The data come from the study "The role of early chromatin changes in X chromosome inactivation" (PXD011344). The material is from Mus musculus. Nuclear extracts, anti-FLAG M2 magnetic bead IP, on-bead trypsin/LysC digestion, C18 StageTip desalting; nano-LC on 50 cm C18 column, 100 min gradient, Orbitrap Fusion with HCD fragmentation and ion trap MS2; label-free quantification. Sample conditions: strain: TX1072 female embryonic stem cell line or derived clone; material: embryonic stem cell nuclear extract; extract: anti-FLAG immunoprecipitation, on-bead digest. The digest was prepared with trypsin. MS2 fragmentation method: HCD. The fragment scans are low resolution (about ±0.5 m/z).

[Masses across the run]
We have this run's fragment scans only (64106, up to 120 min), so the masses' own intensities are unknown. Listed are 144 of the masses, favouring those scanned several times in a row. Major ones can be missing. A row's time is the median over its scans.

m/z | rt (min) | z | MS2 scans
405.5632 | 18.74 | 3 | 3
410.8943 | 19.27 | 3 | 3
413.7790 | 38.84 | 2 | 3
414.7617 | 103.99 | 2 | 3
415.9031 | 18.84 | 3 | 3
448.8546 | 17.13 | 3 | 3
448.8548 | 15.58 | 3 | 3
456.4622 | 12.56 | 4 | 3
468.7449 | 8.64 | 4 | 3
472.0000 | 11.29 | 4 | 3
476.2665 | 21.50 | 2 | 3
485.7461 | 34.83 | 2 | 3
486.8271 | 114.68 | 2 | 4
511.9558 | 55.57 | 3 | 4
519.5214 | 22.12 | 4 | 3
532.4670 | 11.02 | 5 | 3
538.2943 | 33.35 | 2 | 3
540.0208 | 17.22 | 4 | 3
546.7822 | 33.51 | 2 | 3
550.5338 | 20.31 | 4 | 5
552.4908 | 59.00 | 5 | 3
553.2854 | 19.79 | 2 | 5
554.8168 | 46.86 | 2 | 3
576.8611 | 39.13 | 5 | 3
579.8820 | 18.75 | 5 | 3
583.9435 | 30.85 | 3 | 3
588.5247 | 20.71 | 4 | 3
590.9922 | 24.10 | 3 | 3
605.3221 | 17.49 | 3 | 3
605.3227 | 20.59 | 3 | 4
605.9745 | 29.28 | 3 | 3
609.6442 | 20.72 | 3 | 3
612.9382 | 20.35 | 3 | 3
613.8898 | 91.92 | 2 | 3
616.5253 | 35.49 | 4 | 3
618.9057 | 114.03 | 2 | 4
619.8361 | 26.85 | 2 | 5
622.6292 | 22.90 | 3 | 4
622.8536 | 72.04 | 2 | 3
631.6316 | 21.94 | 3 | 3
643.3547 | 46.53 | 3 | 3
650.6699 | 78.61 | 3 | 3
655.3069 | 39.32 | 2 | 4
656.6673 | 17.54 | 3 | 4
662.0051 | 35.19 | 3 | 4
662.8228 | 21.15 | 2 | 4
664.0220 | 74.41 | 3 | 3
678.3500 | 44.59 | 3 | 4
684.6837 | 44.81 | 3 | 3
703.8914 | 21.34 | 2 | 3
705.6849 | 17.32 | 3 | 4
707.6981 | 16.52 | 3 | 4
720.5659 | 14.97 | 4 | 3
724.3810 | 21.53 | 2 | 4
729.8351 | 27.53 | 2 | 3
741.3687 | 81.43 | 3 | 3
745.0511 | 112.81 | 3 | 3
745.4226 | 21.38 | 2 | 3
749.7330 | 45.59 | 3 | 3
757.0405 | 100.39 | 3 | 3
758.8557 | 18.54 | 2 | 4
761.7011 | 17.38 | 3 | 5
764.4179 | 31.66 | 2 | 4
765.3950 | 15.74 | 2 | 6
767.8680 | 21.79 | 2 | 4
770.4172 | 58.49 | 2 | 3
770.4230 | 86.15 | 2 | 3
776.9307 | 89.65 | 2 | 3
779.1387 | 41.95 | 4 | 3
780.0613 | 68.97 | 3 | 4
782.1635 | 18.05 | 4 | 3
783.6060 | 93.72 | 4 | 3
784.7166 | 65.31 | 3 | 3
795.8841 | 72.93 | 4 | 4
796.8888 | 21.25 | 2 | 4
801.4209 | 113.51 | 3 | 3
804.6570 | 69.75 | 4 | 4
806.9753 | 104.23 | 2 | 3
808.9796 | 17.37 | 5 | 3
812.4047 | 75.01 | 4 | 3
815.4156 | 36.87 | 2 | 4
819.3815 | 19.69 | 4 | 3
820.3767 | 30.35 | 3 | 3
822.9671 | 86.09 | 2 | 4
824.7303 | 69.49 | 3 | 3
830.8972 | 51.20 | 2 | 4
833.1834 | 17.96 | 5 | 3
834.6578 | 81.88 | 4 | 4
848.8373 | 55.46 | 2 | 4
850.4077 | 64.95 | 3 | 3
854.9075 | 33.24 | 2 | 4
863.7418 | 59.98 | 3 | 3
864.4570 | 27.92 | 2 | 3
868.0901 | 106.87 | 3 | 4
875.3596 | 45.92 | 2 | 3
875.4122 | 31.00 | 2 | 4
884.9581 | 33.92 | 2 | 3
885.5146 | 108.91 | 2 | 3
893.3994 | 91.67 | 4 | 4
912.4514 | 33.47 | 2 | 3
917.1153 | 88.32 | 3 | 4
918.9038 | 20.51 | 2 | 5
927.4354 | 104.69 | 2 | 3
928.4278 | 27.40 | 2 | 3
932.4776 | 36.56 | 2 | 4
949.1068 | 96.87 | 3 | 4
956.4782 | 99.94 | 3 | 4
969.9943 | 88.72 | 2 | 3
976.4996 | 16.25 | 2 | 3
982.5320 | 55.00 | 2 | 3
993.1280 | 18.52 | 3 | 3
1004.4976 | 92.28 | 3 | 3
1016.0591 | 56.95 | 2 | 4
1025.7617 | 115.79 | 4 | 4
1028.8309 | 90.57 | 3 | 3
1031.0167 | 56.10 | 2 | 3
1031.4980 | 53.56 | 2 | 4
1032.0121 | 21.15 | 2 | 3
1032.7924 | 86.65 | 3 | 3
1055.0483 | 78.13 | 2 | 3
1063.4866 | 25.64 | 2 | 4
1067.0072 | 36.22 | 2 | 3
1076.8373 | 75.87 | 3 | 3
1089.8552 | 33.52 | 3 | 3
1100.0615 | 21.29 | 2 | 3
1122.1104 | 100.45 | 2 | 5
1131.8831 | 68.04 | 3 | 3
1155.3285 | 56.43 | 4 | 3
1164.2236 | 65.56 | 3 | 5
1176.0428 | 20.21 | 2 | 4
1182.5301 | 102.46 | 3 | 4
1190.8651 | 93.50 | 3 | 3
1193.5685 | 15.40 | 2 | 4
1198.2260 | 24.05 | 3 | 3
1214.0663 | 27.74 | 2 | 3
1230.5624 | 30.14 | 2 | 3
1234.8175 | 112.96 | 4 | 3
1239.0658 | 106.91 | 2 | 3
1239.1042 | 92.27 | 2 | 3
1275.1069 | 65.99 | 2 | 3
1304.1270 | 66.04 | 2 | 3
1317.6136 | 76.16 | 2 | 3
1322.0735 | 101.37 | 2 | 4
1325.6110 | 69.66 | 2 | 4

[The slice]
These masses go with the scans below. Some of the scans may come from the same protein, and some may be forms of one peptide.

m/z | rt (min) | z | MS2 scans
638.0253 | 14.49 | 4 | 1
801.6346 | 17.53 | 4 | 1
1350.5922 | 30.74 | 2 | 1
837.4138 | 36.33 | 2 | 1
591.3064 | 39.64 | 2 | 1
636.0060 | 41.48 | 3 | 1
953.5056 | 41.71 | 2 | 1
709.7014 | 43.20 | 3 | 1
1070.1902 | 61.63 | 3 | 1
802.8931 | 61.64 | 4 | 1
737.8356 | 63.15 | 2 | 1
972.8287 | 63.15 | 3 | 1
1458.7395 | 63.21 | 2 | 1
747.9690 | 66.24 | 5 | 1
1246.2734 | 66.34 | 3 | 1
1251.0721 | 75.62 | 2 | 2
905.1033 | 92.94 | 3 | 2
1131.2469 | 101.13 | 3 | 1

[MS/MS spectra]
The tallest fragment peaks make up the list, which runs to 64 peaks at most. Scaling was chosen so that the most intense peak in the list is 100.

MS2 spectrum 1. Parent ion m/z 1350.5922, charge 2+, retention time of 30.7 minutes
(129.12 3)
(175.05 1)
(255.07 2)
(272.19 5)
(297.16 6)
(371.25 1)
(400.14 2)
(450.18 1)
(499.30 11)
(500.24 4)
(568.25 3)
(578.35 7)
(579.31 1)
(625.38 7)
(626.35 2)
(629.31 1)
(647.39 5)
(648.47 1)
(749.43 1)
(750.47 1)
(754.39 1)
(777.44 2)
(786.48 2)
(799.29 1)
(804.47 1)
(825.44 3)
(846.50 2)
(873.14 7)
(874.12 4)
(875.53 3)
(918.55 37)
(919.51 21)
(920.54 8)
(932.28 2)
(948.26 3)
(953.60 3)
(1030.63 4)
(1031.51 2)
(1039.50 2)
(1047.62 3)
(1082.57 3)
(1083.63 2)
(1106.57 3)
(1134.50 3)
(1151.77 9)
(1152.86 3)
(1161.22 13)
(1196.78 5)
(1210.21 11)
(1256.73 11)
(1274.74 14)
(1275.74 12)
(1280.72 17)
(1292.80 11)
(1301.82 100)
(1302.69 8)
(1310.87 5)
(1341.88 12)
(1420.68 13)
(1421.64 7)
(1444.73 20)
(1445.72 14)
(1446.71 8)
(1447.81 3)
Best hit: LPAPAKPEQDSDSDS[+79.9663]EGAAEGPAGAPR
Certainty: tentative, 55%
Other contenders: LPAPAKPEQDSDS[+79.9663]DSEGAAEGPAGAPR - speculative, 35%; LPAPAKPEQDS[+79.9663]DSDSEGAAEGPAGAPR - speculative, 5%
The doubt is over which residue is modified.
Source protein: NFATC2-interacting protein (Nfatc2ip, O09130)
Ions assigned (best match): y1 (175.05) | y2 (272.19) | y4 (400.14) | y6 (568.25) | y7 (625.38) | y8 (754.39) | y9 (825.44) | y11 (953.60) | y12 (1082.57) | y24²⁺ (1210.21) | b6 (578.35) | b8 (804.47) | b10 (1047.62) | b11 (1134.50) | y24-H3PO4²⁺ (1161.22) | y25-H3PO4²⁺ (1196.78) | b8-H2O (786.48) | b10-NH3 (1030.63) | a7 (647.39) | a11 (1106.57) | p-H3PO4²⁺ (1301.82) | p-H2O²⁺ (1341.88) | b6+i (579.31) | y7+i (626.35) | b10-NH3+i (1031.51) | y12+i (1083.63)

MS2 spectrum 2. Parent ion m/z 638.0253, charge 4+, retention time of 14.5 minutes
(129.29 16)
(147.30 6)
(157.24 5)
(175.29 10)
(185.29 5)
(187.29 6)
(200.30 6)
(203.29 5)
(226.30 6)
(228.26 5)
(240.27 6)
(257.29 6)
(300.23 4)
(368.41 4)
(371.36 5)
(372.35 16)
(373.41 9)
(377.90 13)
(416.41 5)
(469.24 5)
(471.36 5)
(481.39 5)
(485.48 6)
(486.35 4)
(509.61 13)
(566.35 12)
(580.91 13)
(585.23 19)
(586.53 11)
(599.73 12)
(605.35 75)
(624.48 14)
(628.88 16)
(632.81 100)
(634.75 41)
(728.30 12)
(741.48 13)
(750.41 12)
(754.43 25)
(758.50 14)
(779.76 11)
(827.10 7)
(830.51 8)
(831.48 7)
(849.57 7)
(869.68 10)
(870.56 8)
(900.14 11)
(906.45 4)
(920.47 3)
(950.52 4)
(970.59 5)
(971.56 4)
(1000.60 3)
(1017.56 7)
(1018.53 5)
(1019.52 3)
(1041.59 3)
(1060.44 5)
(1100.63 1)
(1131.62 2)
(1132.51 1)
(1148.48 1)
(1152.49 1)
Best hit: no peptide assigned

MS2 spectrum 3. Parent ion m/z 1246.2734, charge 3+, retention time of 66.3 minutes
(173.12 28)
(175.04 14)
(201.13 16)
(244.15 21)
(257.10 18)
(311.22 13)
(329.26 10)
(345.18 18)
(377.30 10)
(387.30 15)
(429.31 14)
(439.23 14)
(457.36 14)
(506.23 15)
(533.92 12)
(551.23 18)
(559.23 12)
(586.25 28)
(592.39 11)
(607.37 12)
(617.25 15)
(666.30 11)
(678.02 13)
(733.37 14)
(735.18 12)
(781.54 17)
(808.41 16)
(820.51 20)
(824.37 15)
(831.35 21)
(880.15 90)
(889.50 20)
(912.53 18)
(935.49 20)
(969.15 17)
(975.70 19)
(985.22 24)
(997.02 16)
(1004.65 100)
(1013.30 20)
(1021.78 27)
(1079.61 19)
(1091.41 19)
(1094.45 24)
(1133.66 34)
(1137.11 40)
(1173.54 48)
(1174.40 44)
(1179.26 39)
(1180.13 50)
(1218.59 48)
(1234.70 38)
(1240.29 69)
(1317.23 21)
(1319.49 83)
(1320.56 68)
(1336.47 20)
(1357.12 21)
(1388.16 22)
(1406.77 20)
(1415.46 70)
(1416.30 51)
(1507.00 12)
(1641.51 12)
Best hit: TVQGAFFGVPVYKDHENCISGEDITHN[+0.9840]GIVYTPK
Certainty: tentative, 40%
Other contenders: TVQGAFFGVPVYKDHENCISGEDITHNGIVYTPK via the M+1 peak - tentative, 40%
Source protein: Pregnancy zone protein (Pzp, Q61838), if the peptide is right
Ions assigned (best match): y2 (244.15) | y3 (345.18) | y5 (607.37) | y25²⁺ (1415.46) | y29³⁺ (1094.45) | y31³⁺ (1137.11) | b2 (201.13) | b3 (329.26) | b5 (457.36) | b8 (808.41) | b10 (1004.65) | b18²⁺ (997.02) | y25-H2O²⁺ (1406.77) | b3-H2O (311.22) | b5-H2O (439.23) | b6-H2O (586.25) | b7-H2O (733.37) | b9-H2O (889.50) | a5 (429.31) | a2 or y3²⁺ (173.12) | b15²⁺ or y22³⁺ (824.37) | p-H2O³⁺ (1240.29)

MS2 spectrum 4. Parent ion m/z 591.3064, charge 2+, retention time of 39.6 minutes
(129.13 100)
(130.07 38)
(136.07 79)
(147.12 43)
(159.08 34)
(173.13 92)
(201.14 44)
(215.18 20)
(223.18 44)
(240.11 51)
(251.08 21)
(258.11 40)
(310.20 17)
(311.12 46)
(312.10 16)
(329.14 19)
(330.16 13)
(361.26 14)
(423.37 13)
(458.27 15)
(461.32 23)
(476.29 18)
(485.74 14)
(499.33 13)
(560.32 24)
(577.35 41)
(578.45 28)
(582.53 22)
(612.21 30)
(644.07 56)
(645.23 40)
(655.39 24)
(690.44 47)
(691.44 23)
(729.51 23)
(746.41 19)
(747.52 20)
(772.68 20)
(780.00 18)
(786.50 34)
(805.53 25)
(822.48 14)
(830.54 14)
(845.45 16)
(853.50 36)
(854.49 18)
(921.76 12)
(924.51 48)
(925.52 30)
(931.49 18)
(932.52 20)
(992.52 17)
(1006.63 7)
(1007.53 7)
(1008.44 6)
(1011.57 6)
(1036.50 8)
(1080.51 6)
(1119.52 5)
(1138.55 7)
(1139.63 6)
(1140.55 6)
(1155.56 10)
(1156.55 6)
Best hit: EQAYLTDLTK
Certainty: firm, 99%
Source protein: Gamma-tubulin complex component 6 (Tubgcp6, G5E8P0)
Ions assigned: y1 (147.12) | y3 (361.26) | y4 (476.29) | y5 (577.35) | y6 (690.44) | y7 (853.50) | y8 (924.51) | b2 (258.11) | b3 (329.14) | y1-H2O (129.13) | y4-H2O (458.27) | y5-NH3 (560.32) | b2-H2O (240.11) | b3-H2O (311.12) | p-H2O²⁺ (582.53) | Y immonium (136.07) | y6+i (691.44) | y7+i (854.49) | y8+i (925.52)

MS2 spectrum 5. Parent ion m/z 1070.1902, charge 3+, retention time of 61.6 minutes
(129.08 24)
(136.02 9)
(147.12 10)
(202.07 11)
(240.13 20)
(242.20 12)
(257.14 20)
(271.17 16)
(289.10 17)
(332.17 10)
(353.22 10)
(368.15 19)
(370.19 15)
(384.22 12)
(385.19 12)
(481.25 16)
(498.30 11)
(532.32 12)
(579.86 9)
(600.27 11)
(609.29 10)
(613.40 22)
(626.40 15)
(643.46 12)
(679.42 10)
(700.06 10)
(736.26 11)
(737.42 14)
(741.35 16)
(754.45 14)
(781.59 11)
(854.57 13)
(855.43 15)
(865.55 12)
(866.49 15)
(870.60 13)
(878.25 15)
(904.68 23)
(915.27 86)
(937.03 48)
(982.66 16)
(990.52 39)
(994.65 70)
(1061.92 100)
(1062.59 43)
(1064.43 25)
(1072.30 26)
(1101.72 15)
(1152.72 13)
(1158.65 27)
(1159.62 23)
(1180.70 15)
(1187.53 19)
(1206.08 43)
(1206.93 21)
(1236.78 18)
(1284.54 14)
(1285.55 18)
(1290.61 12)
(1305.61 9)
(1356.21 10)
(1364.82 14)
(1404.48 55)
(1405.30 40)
Best hit: SNSIPTHEAAFELYSGSQMGSTLSLAERPK
Certainty: good, 90%
Source protein: Neuron navigator 1 (Nav1, Q8CH77)
Ions assigned: y1 (147.12) | y10 (1101.72) | y11 (1158.65) | y11²⁺ (579.86) | y15²⁺ (781.59) | y23²⁺ (1236.78) | y24³⁺ (870.60) | y26²⁺ (1404.48) | b2 (202.07) | b3 (289.10) | b7 (737.42) | b8 (866.49) | b12 (1284.54) | y1-H2O (129.08) | b3-H2O (271.17) | b4-H2O (384.22) | b4-NH3 (385.19) | b5-H2O (481.25) | b10-H2O (990.52) | y5 or b6 (600.27) | y24²⁺ or b25²⁺ (1305.61) | p-H2O³⁺ (1064.43) | Y immonium (136.02) | y11+i (1159.62)

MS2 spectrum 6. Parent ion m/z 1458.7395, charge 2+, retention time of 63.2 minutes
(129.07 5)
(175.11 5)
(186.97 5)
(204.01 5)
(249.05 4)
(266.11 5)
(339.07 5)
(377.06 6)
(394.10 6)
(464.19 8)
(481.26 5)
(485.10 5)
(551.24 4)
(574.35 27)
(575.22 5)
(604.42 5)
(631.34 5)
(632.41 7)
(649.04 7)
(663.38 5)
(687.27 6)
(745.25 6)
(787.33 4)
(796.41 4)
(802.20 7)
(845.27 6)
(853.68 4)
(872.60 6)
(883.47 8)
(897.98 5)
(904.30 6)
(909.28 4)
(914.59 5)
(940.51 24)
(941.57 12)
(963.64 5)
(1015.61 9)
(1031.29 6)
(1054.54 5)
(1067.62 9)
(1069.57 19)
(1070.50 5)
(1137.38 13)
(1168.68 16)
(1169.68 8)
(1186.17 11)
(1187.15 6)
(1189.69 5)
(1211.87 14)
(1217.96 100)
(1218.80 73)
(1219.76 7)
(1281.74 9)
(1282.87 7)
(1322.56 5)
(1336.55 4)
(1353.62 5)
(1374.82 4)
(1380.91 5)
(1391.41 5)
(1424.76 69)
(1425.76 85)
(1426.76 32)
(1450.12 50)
Best hit: QHQSPALQSTDDEVVLVEGPVLPQSSR
Certainty: firm, 99%
Source protein: NFATC2-interacting protein (Nfatc2ip, O09130)
Ions assigned: y1 (175.11) | y5 (574.35) | y6 (687.27) | y8 (883.47) | y9 (940.51) | y10 (1069.57) | y11 (1168.68) | y12 (1281.74) | y13 (1380.91) | b2 (266.11) | b3 (394.10) | b4 (481.26) | b2-NH3 (249.05) | b3-NH3 (377.06) | b4-NH3 (464.19) | b6-H2O (631.34) | b6-NH3 (632.41) | b7-NH3 (745.25) | b23-H2O²⁺ (1211.87) | p-H2O²⁺ (1450.12) | y5+i (575.22) | y9+i (941.57) | y10+i (1070.50) | y11+i (1169.68) | y12+i (1282.87)

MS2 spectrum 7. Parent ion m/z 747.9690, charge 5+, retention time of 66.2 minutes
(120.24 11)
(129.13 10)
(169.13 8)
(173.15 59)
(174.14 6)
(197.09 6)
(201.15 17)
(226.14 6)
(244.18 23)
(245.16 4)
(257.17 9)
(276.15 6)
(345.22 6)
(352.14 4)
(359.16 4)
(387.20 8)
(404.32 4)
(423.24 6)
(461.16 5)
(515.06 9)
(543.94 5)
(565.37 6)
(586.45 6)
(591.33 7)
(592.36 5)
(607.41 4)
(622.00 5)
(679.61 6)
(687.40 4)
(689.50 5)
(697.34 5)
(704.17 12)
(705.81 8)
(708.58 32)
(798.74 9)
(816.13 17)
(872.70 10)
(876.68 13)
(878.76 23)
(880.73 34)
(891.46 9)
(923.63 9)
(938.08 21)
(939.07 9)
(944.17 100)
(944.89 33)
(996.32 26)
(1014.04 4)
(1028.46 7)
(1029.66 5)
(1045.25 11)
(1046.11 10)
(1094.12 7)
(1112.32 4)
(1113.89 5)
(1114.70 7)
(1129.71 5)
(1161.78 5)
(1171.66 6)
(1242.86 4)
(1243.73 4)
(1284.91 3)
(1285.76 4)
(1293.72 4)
Best hit: TVQGAFFGVPVYKDHENCISGEDITHNGIVYTPK
Certainty: firm, 99%
Source protein: Pregnancy zone protein (Pzp, Q61838)
Ions assigned: y2 (244.18) | y3 (345.22) | y5 (607.41) | y8 (891.46) | y9 (1028.46) | y9²⁺ (515.06) | y10 (1129.71) | y10²⁺ (565.37) | y11 (1242.86) | y11²⁺ (622.00) | y12²⁺ (679.61) | y15²⁺ (816.13) | y21²⁺ (1171.66) | y23³⁺ (878.76) | y25³⁺ (944.17) | b2 (201.15) | y1-H2O (129.13) | y2-H2O (226.14) | b6-H2O (586.45) | a2 (173.15) | y16²⁺ or y23-H2O³⁺ (872.70) | F immonium (120.24) | y9+i (1029.66) | y11+i (1243.73)

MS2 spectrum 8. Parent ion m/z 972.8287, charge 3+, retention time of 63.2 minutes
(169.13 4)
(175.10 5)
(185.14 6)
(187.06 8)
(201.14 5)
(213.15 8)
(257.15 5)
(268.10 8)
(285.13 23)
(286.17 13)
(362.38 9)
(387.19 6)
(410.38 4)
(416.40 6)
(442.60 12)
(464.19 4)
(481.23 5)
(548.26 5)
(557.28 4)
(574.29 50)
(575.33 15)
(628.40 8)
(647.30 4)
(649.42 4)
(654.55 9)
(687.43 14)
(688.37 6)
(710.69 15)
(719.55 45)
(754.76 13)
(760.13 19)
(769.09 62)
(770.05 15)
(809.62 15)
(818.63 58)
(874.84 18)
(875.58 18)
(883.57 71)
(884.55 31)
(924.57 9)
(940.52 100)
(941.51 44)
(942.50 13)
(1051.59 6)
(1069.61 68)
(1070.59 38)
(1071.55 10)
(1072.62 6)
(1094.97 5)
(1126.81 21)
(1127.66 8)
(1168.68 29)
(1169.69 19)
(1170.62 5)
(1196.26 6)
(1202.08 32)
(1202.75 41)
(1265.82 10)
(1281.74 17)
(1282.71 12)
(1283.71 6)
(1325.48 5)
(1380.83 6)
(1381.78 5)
The same neutral mass as scan 6, at another charge and at about the same time. Recurring here: scan 6's y5, y6, y8, y9, y10, y11, y12 and y13.
Best hit: QHQSPALQSTDDEVVLVEGPVLPQSSR
Certainty: firm, 99%
Source protein: NFATC2-interacting protein (Nfatc2ip, O09130)
Ions assigned: y5 (574.29) | y6 (687.43) | y8 (883.57) | y8²⁺ (442.60) | y9 (940.52) | y10 (1069.61) | y11 (1168.68) | y12 (1281.74) | y13 (1380.83) | b4 (481.23) | b6 (649.42) | b13²⁺ (719.55) | b14²⁺ (769.09) | b15²⁺ (818.63) | b16²⁺ (874.84) | b17²⁺ (924.57) | y5-NH3 (557.28) | y10-H2O (1051.59) | b4-NH3 (464.19) | b14-H2O²⁺ (760.13) | b15-H2O²⁺ (809.62) | y5+i (575.33) | y6+i (688.37) | y8+i (884.55) | y9+i (941.51) | y10+i (1070.59) | y11+i (1169.69) | y12+i (1282.71) | y13+i (1381.78)

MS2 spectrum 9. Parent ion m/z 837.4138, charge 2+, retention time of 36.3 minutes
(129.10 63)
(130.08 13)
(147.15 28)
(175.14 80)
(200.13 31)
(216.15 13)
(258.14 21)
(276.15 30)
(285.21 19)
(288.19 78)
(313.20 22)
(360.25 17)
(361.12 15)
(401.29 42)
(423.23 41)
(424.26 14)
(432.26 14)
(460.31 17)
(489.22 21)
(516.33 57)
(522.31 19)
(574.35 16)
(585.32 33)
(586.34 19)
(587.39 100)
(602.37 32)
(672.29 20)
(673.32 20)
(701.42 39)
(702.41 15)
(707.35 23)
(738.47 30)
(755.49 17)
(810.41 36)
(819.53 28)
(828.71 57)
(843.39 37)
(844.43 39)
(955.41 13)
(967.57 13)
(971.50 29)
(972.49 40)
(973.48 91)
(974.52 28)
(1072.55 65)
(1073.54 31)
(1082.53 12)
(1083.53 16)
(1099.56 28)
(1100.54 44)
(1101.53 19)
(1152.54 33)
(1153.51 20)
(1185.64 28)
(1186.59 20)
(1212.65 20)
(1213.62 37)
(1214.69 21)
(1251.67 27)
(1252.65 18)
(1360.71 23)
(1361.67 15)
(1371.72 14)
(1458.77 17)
Best hit: KSSGEIVYCGQVFEK
Certainty: firm, 99%
Source protein: Large ribosomal subunit protein eL20 (Rpl18a, P62717)
Ions assigned: y1 (147.15) | y2 (276.15) | y3 (423.23) | y4 (522.31) | y6 (707.35) | y7 (810.41) | y8 (973.48) | y9 (1072.55) | y10 (1185.64) | y12 (1371.72) | y13 (1458.77) | b2 (216.15) | b4 (360.25) | b5 (489.22) | b6 (602.37) | b7 (701.42) | b9 (967.57) | b11 (1152.54) | b12 (1251.67) | y1-H2O (129.10) | y2-H2O (258.14) | y8-H2O (955.41) | b3-H2O (285.21) | b6-NH3 (585.32) | a6 (574.35) | p-H2O²⁺ (828.71) | y3+i (424.26) | b7+i (702.41) | y8+i (974.52) | y9+i (1073.54) | b11+i (1153.51) | y10+i (1186.59) | b12+i (1252.65)

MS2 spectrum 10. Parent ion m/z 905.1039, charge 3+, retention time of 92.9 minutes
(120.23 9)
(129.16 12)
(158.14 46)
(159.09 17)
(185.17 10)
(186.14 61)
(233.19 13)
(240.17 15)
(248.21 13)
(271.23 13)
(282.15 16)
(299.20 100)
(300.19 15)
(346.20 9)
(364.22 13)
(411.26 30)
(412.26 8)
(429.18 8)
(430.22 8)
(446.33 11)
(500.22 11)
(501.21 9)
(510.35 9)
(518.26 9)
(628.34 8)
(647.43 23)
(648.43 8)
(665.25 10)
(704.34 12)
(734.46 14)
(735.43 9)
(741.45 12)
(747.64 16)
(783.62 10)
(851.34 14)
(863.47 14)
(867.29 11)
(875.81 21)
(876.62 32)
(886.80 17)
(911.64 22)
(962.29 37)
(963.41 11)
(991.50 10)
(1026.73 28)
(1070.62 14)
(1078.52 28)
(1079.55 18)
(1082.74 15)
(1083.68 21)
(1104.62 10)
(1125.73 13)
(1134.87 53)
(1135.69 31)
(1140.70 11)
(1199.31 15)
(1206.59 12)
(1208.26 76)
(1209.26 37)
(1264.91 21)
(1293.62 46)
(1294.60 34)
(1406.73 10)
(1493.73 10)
Best hit: NALFCLETAWASISQSQESHVYTK
Certainty: firm, 99%
Source protein: Pregnancy zone protein (Pzp, Q61838)
Ions assigned: y2 (248.21) | y3 (411.26) | y4 (510.35) | y5 (647.43) | y6 (734.46) | y7 (863.47) | y8 (991.50) | y9 (1078.52) | y10 (1206.59) | y11 (1293.62) | y12 (1406.73) | y12²⁺ (704.34) | y13 (1493.73) | y13²⁺ (747.64) | y15²⁺ (875.81) | y16²⁺ (911.64) | y17²⁺ (962.29) | y18²⁺ (1026.73) | y20²⁺ (1134.87) | y21²⁺ (1208.26) | y22²⁺ (1264.91) | b2 (186.14) | b3 (299.20) | b4 (446.33) | y1-H2O (129.16) | y20-H2O²⁺ (1125.73) | y21-H2O²⁺ (1199.31) | b3-NH3 (282.15) | b4-NH3 (429.18) | a2 (158.14) | a3 (271.23) | F immonium (120.23) | W immonium (159.09) | y3+i (412.26) | y5+i (648.43) | y9+i (1079.55) | y11+i (1294.60)

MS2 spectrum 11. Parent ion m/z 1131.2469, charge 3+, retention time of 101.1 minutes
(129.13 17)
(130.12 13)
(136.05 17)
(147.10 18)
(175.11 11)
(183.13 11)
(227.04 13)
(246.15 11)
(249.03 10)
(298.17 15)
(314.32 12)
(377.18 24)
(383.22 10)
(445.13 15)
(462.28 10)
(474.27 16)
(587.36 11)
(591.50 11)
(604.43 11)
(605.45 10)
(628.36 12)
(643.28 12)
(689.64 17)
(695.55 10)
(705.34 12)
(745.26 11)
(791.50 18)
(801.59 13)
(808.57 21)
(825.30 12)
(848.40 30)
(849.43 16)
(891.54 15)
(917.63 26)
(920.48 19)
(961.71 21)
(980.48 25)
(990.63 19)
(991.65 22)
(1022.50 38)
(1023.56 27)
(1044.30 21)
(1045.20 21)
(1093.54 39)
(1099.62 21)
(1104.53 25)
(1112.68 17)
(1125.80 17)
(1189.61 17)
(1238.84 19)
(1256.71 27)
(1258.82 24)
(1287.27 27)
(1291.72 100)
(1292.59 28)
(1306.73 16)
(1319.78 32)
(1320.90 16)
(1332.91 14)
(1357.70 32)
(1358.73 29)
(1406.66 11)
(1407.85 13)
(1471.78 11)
Best hit: LLLLHDADVNSQSATGNTALTYACAGGFIDIVK
Certainty: firm, 99%
Source protein: Ankyrin repeat and KH domain containing 1 (Ankhd1, E9PUR0)
Ions assigned: y1 (147.10) | y2 (246.15) | y4 (474.27) | y5 (587.36) | y7 (791.50) | y8 (848.40) | y10 (1022.50) | y11 (1093.54) | y12 (1256.71) | y13 (1357.70) | b2 (227.04) | b6 (705.34) | b8 (891.54) | b9 (990.63) | b10 (1104.53) | b12 (1319.78) | b13 (1406.66) | b19²⁺ (961.71) | y1-H2O (129.13) | a12 (1291.72) | Y immonium (136.05) | y8+i (849.43) | y10+i (1023.56) | b12+i (1320.90) | y13+i (1358.73)

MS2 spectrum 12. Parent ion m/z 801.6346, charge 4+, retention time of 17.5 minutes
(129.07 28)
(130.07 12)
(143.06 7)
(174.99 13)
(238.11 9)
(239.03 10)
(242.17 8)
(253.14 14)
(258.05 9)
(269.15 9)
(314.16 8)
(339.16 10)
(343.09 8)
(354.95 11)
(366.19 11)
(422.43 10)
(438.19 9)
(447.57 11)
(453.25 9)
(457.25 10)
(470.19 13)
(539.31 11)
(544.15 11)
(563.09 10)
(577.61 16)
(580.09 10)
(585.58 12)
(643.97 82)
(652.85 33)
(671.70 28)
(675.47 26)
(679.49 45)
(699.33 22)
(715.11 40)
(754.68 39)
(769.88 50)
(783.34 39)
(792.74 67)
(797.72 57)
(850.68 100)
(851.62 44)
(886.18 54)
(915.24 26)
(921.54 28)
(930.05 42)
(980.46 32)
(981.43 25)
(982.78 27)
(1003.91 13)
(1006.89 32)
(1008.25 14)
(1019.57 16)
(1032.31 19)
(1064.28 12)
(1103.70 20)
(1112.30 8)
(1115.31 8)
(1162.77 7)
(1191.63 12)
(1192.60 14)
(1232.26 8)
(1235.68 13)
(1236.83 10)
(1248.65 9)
Best hit: GAQGEPHTMAPN[+0.9840]GPSATGLAAPQSSSSSRPPTR
Certainty: tentative, 45%
Other contenders: GAQGEPHTMAPNGPSATGLAAPQ[+0.9840]SSSSSRPPTR - speculative, 30%
The doubt is over which residue is modified.
Source protein: Serine/threonine-protein kinase PAK 4 (Pak4, Q8BTW9), if the peptide is right
Ions assigned (best match): y1 (174.99) | y4 (470.19) | y12²⁺ (643.97) | y13²⁺ (679.49) | y14²⁺ (715.11) | y17²⁺ (850.68) | y18²⁺ (886.18) | y21²⁺ (1006.89) | y21³⁺ (671.70) | y22²⁺ (1064.28) | y23²⁺ (1112.30) | b2 (129.07) | b4 (314.16) | b7²⁺ (339.16) | b10 (980.46) | b11²⁺ (539.31) | b12 (1192.60) | b22²⁺ (1008.25) | b24²⁺ (1115.31) | y4-NH3 (453.25) | y23-H2O²⁺ (1103.70) | b3-H2O (239.03) | b10+i (981.43)

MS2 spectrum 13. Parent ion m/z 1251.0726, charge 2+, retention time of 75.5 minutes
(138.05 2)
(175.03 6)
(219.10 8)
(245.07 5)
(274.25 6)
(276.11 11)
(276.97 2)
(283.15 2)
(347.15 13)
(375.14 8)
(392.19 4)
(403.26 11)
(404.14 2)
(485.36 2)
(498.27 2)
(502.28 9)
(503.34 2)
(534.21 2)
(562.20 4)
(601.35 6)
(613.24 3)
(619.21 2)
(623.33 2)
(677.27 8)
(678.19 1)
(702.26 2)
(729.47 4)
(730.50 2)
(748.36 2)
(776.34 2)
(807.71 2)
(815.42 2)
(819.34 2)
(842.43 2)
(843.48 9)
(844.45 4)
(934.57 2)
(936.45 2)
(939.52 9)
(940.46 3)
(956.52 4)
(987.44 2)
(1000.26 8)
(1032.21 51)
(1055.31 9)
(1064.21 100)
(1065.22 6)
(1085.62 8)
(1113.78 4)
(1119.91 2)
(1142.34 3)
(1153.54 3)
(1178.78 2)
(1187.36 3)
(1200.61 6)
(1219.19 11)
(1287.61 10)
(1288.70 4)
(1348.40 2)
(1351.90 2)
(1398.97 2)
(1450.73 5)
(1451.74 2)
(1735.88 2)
Best hit: AM[+15.9949]GVPM[+31.9898]MGLDYSDEINQVVEVR
Certainty: tentative, 45%
Other contenders: AM[+15.9949]GVPMM[+31.9898]GLDYSDEINQVVEVR - tentative, 40%
The doubt is over which residue is modified.
Source protein: Pregnancy zone protein (Pzp, Q61838)
Ions assigned (best match): y1 (175.03) | y2 (274.25) | y3 (403.26) | y4 (502.28) | y5 (601.35) | y6 (729.47) | y7 (843.48) | y8 (956.52) | y9 (1085.62) | y10 (1200.61) | y11 (1287.61) | y12 (1450.73) | y18²⁺ (1064.21) | y19²⁺ (1113.78) | y20²⁺ (1142.34) | b2 (219.10) | b3 (276.11) | b4 (375.14) | b9 (936.45) | y8-NH3 (939.52) | b7-H2O (748.36) | a4 (347.15) | y3+i (404.14) | y4+i (503.34) | y6+i (730.50) | y7+i (844.45) | y8-NH3+i (940.46) | y11+i (1288.70) | y12+i (1451.74)

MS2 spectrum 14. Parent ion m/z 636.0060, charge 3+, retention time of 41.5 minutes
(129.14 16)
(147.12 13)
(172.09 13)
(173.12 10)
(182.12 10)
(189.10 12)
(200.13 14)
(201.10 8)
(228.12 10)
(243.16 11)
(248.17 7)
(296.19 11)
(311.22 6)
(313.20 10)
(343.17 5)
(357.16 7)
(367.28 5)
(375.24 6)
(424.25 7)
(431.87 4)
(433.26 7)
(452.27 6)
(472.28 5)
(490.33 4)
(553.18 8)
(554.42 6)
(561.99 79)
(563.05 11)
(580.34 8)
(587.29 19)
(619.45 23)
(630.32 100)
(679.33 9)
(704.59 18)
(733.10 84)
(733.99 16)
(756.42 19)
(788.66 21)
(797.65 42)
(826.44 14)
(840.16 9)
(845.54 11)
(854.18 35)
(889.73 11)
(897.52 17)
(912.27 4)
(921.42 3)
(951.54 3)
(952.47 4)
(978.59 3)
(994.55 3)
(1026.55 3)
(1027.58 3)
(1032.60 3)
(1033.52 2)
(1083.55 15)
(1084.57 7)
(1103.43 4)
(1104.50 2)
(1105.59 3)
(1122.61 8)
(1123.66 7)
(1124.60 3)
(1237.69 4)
Best hit: QALEGGIDPLRPPEANTK
Certainty: firm, 99%
Source protein: REST corepressor 2 (Rcor2, Q8C796)
Ions assigned: y1 (147.12) | y2 (248.17) | y4 (433.26) | y7 (756.42) | y10 (1122.61) | y10²⁺ (561.99) | y11 (1237.69) | y11²⁺ (619.45) | y13²⁺ (704.59) | y14²⁺ (733.10) | y15²⁺ (797.65) | y16²⁺ (854.18) | y17²⁺ (889.73) | b2 (200.13) | b3 (313.20) | b10 (994.55) | y1-H2O (129.14) | y10-NH3 (1105.59) | y15-H2O²⁺ (788.66) | b2-H2O (182.12) | b3-NH3 (296.19) | b4-H2O (424.25) | a2 (172.09) | p-H2O³⁺ (630.32) | y10+i (1123.66)

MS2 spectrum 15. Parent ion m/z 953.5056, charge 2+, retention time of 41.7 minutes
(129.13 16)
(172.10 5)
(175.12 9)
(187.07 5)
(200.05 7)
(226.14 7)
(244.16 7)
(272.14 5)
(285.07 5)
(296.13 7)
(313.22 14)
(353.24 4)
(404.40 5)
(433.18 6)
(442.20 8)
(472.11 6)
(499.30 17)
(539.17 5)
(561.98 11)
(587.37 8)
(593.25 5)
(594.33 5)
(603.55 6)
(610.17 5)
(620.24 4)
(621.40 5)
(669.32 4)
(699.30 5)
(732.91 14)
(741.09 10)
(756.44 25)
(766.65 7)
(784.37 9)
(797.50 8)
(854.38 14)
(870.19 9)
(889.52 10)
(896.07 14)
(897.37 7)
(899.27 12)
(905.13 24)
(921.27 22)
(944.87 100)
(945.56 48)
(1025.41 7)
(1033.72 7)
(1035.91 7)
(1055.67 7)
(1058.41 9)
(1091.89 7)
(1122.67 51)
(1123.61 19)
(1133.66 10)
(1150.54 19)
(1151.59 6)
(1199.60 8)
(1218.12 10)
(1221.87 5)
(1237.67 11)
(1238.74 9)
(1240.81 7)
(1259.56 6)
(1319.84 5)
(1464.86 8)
Same neutral mass as scan 14, at another charge and at about the same time. Recurring here: that scan's y7, y10, y10²⁺, y11, y14²⁺, y15²⁺, y16²⁺ and y17²⁺.
Best hit: QALEGGIDPLRPPEANTK
Certainty: firm, 99%
Source protein: REST corepressor 2 (Rcor2, Q8C796)
Ions assigned: y4 (433.18) | y7 (756.44) | y10 (1122.67) | y10²⁺ (561.98) | y11 (1237.67) | y14 (1464.86) | y14²⁺ (732.91) | y15²⁺ (797.50) | y16²⁺ (854.38) | y17²⁺ (889.52) | b2 (200.05) | b3 (313.22) | b4 (442.20) | b5 (499.30) | b7 (669.32) | b8 (784.37) | b11 (1150.54) | y1-H2O (129.13) | b3-NH3 (296.13) | b6-NH3 (539.17) | b11-NH3 (1133.66) | a2 (172.10) | a3 (285.07) | p-H2O²⁺ (944.87) | y10+i (1123.61) | b11+i (1151.59) | y11+i (1238.74)

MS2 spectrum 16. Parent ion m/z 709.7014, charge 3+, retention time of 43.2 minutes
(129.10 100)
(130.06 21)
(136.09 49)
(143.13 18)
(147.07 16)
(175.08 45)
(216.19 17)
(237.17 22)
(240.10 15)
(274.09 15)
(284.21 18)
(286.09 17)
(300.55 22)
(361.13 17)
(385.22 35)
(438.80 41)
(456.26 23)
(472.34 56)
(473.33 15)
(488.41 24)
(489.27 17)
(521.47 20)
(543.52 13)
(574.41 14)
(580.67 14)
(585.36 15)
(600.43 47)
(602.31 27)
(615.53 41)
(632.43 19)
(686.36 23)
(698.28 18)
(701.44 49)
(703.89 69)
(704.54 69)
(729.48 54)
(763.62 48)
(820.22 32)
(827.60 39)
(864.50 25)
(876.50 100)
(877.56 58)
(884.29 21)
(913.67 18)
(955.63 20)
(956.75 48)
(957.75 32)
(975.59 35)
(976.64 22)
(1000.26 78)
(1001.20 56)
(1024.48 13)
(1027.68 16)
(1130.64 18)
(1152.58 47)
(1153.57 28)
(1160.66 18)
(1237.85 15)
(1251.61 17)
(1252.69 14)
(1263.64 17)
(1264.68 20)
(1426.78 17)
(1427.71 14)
Against scan 9, the neutral mass is about 453.27 Da heavier. Recurring here: that scan's b2, b6, b7, b11 and b12. Shifted by that mass: scan 9's y1 to 600.43 (y5 here), y2 to 729.48 (y6 here), y3 to 876.50 (y7 here), y4 to 975.59 (y8 here), y6 to 1160.66 (y10 here).
Best hit: KSSGEIVYCGQVFEKSPLR
Certainty: firm, 99%
Source protein: Large ribosomal subunit protein eL20 (Rpl18a, P62717)
Ions assigned: y1 (175.08) | y3 (385.22) | y4 (472.34) | y5 (600.43) | y6 (729.48) | y7 (876.50) | y7²⁺ (438.80) | y8 (975.59) | y8²⁺ (488.41) | y10 (1160.66) | y10²⁺ (580.67) | y11 (1263.64) | y11²⁺ (632.43) | y12 (1426.78) | y13²⁺ (763.62) | y14²⁺ (820.22) | y15²⁺ (884.29) | y17²⁺ (956.75) | y18²⁺ (1000.26) | b2 (216.19) | b6 (602.31) | b7 (701.44) | b8 (864.50) | b10 (1024.48) | b11 (1152.58) | b12 (1251.61) | y9-H2O²⁺ (543.52) | b3-NH3 (286.09) | b6-NH3 (585.36) | p-H2O³⁺ (703.89) | Y immonium (136.09) | y4+i (473.33) | y7+i (877.56) | y8+i (976.64) | b11+i (1153.57) | b12+i (1252.69) | y12+i (1427.71)

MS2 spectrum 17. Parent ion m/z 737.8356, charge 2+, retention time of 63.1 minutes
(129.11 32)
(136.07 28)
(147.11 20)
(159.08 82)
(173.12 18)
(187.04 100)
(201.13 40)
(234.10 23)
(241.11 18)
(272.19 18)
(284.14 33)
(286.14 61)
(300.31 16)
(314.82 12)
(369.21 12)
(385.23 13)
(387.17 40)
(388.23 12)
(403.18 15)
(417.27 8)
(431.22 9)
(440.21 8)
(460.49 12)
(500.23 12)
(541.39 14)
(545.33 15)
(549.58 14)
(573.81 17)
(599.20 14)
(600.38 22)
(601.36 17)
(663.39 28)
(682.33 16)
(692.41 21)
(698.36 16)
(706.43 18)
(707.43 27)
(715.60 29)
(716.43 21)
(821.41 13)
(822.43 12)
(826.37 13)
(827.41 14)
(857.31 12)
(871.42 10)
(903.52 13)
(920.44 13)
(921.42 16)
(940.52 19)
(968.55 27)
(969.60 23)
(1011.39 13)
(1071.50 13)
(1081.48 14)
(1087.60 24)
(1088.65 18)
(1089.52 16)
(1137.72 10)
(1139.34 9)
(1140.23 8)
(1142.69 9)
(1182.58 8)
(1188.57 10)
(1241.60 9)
Best hit: none found

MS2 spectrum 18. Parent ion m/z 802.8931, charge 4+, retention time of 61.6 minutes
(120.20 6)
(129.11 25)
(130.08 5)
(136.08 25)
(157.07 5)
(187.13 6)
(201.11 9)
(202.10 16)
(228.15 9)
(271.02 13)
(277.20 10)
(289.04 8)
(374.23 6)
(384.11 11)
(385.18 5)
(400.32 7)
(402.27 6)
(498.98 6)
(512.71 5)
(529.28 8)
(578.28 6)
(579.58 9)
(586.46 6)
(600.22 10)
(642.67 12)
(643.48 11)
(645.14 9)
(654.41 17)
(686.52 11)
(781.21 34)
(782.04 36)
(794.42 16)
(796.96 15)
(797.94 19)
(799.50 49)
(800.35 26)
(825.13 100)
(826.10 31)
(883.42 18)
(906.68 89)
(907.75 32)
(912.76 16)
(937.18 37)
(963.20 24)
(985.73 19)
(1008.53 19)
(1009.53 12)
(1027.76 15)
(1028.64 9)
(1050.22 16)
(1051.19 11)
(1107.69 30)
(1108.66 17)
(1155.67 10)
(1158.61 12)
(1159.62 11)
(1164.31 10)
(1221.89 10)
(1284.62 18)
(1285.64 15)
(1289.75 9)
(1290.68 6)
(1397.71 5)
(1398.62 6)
Same neutral mass as scan 5, at another charge and at about the same time. The peaks in common include that scan's b2, b3, b12 and y11.
Best hit: SNSIPTHEAAFELYSGSQMGSTLSLAERPK
Certainty: firm, 99%
Source protein: Neuron navigator 1 (Nav1, Q8CH77)
Ions assigned: y3 (400.32) | y4 (529.28) | y11 (1158.61) | y12 (1289.75) | y16²⁺ (825.13) | y17²⁺ (906.68) | y18²⁺ (963.20) | y19²⁺ (1027.76) | b2 (202.10) | b3 (289.04) | b4 (402.27) | b10 (1008.53) | b11 (1155.67) | b11²⁺ (578.28) | b12 (1284.62) | b13 (1397.71) | y1-H2O (129.11) | b4-H2O (384.11) | a4 (374.23) | b6 or y5 (600.22) | y18³⁺ or b12²⁺ (642.67) | y15²⁺ or b14²⁺ (781.21) | F immonium (120.20) | Y immonium (136.08) | b10+i (1009.53) | y11+i (1159.62) | b12+i (1285.64) | y12+i (1290.68) | b13+i (1398.62)

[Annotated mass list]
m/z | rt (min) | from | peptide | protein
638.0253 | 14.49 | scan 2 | unassigned | -
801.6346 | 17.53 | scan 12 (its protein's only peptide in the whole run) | GAQGEPHTMAPN[+0.9840]GPSATGLAAPQSSSSSRPPTR (only a guess) | Pak4, if the peptide is right (rests on one peptide)
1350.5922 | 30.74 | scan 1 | LPAPAKPEQDSDSDS[+79.9663]EGAAEGPAGAPR (site uncertain) | Nfatc2ip
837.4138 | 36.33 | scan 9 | KSSGEIVYCGQVFEK | Rpl18a
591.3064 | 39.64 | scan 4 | EQAYLTDLTK | Tubgcp6
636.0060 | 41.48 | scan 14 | QALEGGIDPLRPPEANTK | Rcor2
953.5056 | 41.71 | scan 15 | QALEGGIDPLRPPEANTK | Rcor2
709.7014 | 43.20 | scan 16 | KSSGEIVYCGQVFEKSPLR | Rpl18a
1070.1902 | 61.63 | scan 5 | SNSIPTHEAAFELYSGSQMGSTLSLAERPK | Nav1
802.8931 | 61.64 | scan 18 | SNSIPTHEAAFELYSGSQMGSTLSLAERPK | Nav1
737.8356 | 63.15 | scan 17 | unassigned | -
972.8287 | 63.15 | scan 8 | QHQSPALQSTDDEVVLVEGPVLPQSSR | Nfatc2ip
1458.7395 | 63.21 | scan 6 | QHQSPALQSTDDEVVLVEGPVLPQSSR | Nfatc2ip
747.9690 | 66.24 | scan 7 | TVQGAFFGVPVYKDHENCISGEDITHNGIVYTPK | Pzp
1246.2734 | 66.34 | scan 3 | TVQGAFFGVPVYKDHENCISGEDITHN[+0.9840]GIVYTPK (only a guess) | Pzp, if the peptide is right
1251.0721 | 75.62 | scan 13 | AM[+15.9949]GVPM[+31.9898]MGLDYSDEINQVVEVR (site uncertain) | Pzp
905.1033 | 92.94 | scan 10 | NALFCLETAWASISQSQESHVYTK | Pzp
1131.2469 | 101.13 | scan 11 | LLLLHDADVNSQSATGNTALTYACAGGFIDIVK | Ankhd1

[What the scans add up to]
- Scans 1, 6 and 8: 2 peptides of NFATC2-interacting protein (Nfatc2ip, O09130). These scans cover residues 69-95 and 230-256 of its 412 residues.
- Scans 7, 10 and 13: 3 peptides of Pregnancy zone protein (Pzp, Q61838). These scans cover residues 625-658, 719-740 and 1136-1159 of its 1495 residues. Scan 3 may belong here too.
- Scans 9 and 16: 2 peptides of Large ribosomal subunit protein eL20 (Rpl18a, P62717). These scans cover residues 56-74 of its 176 residues.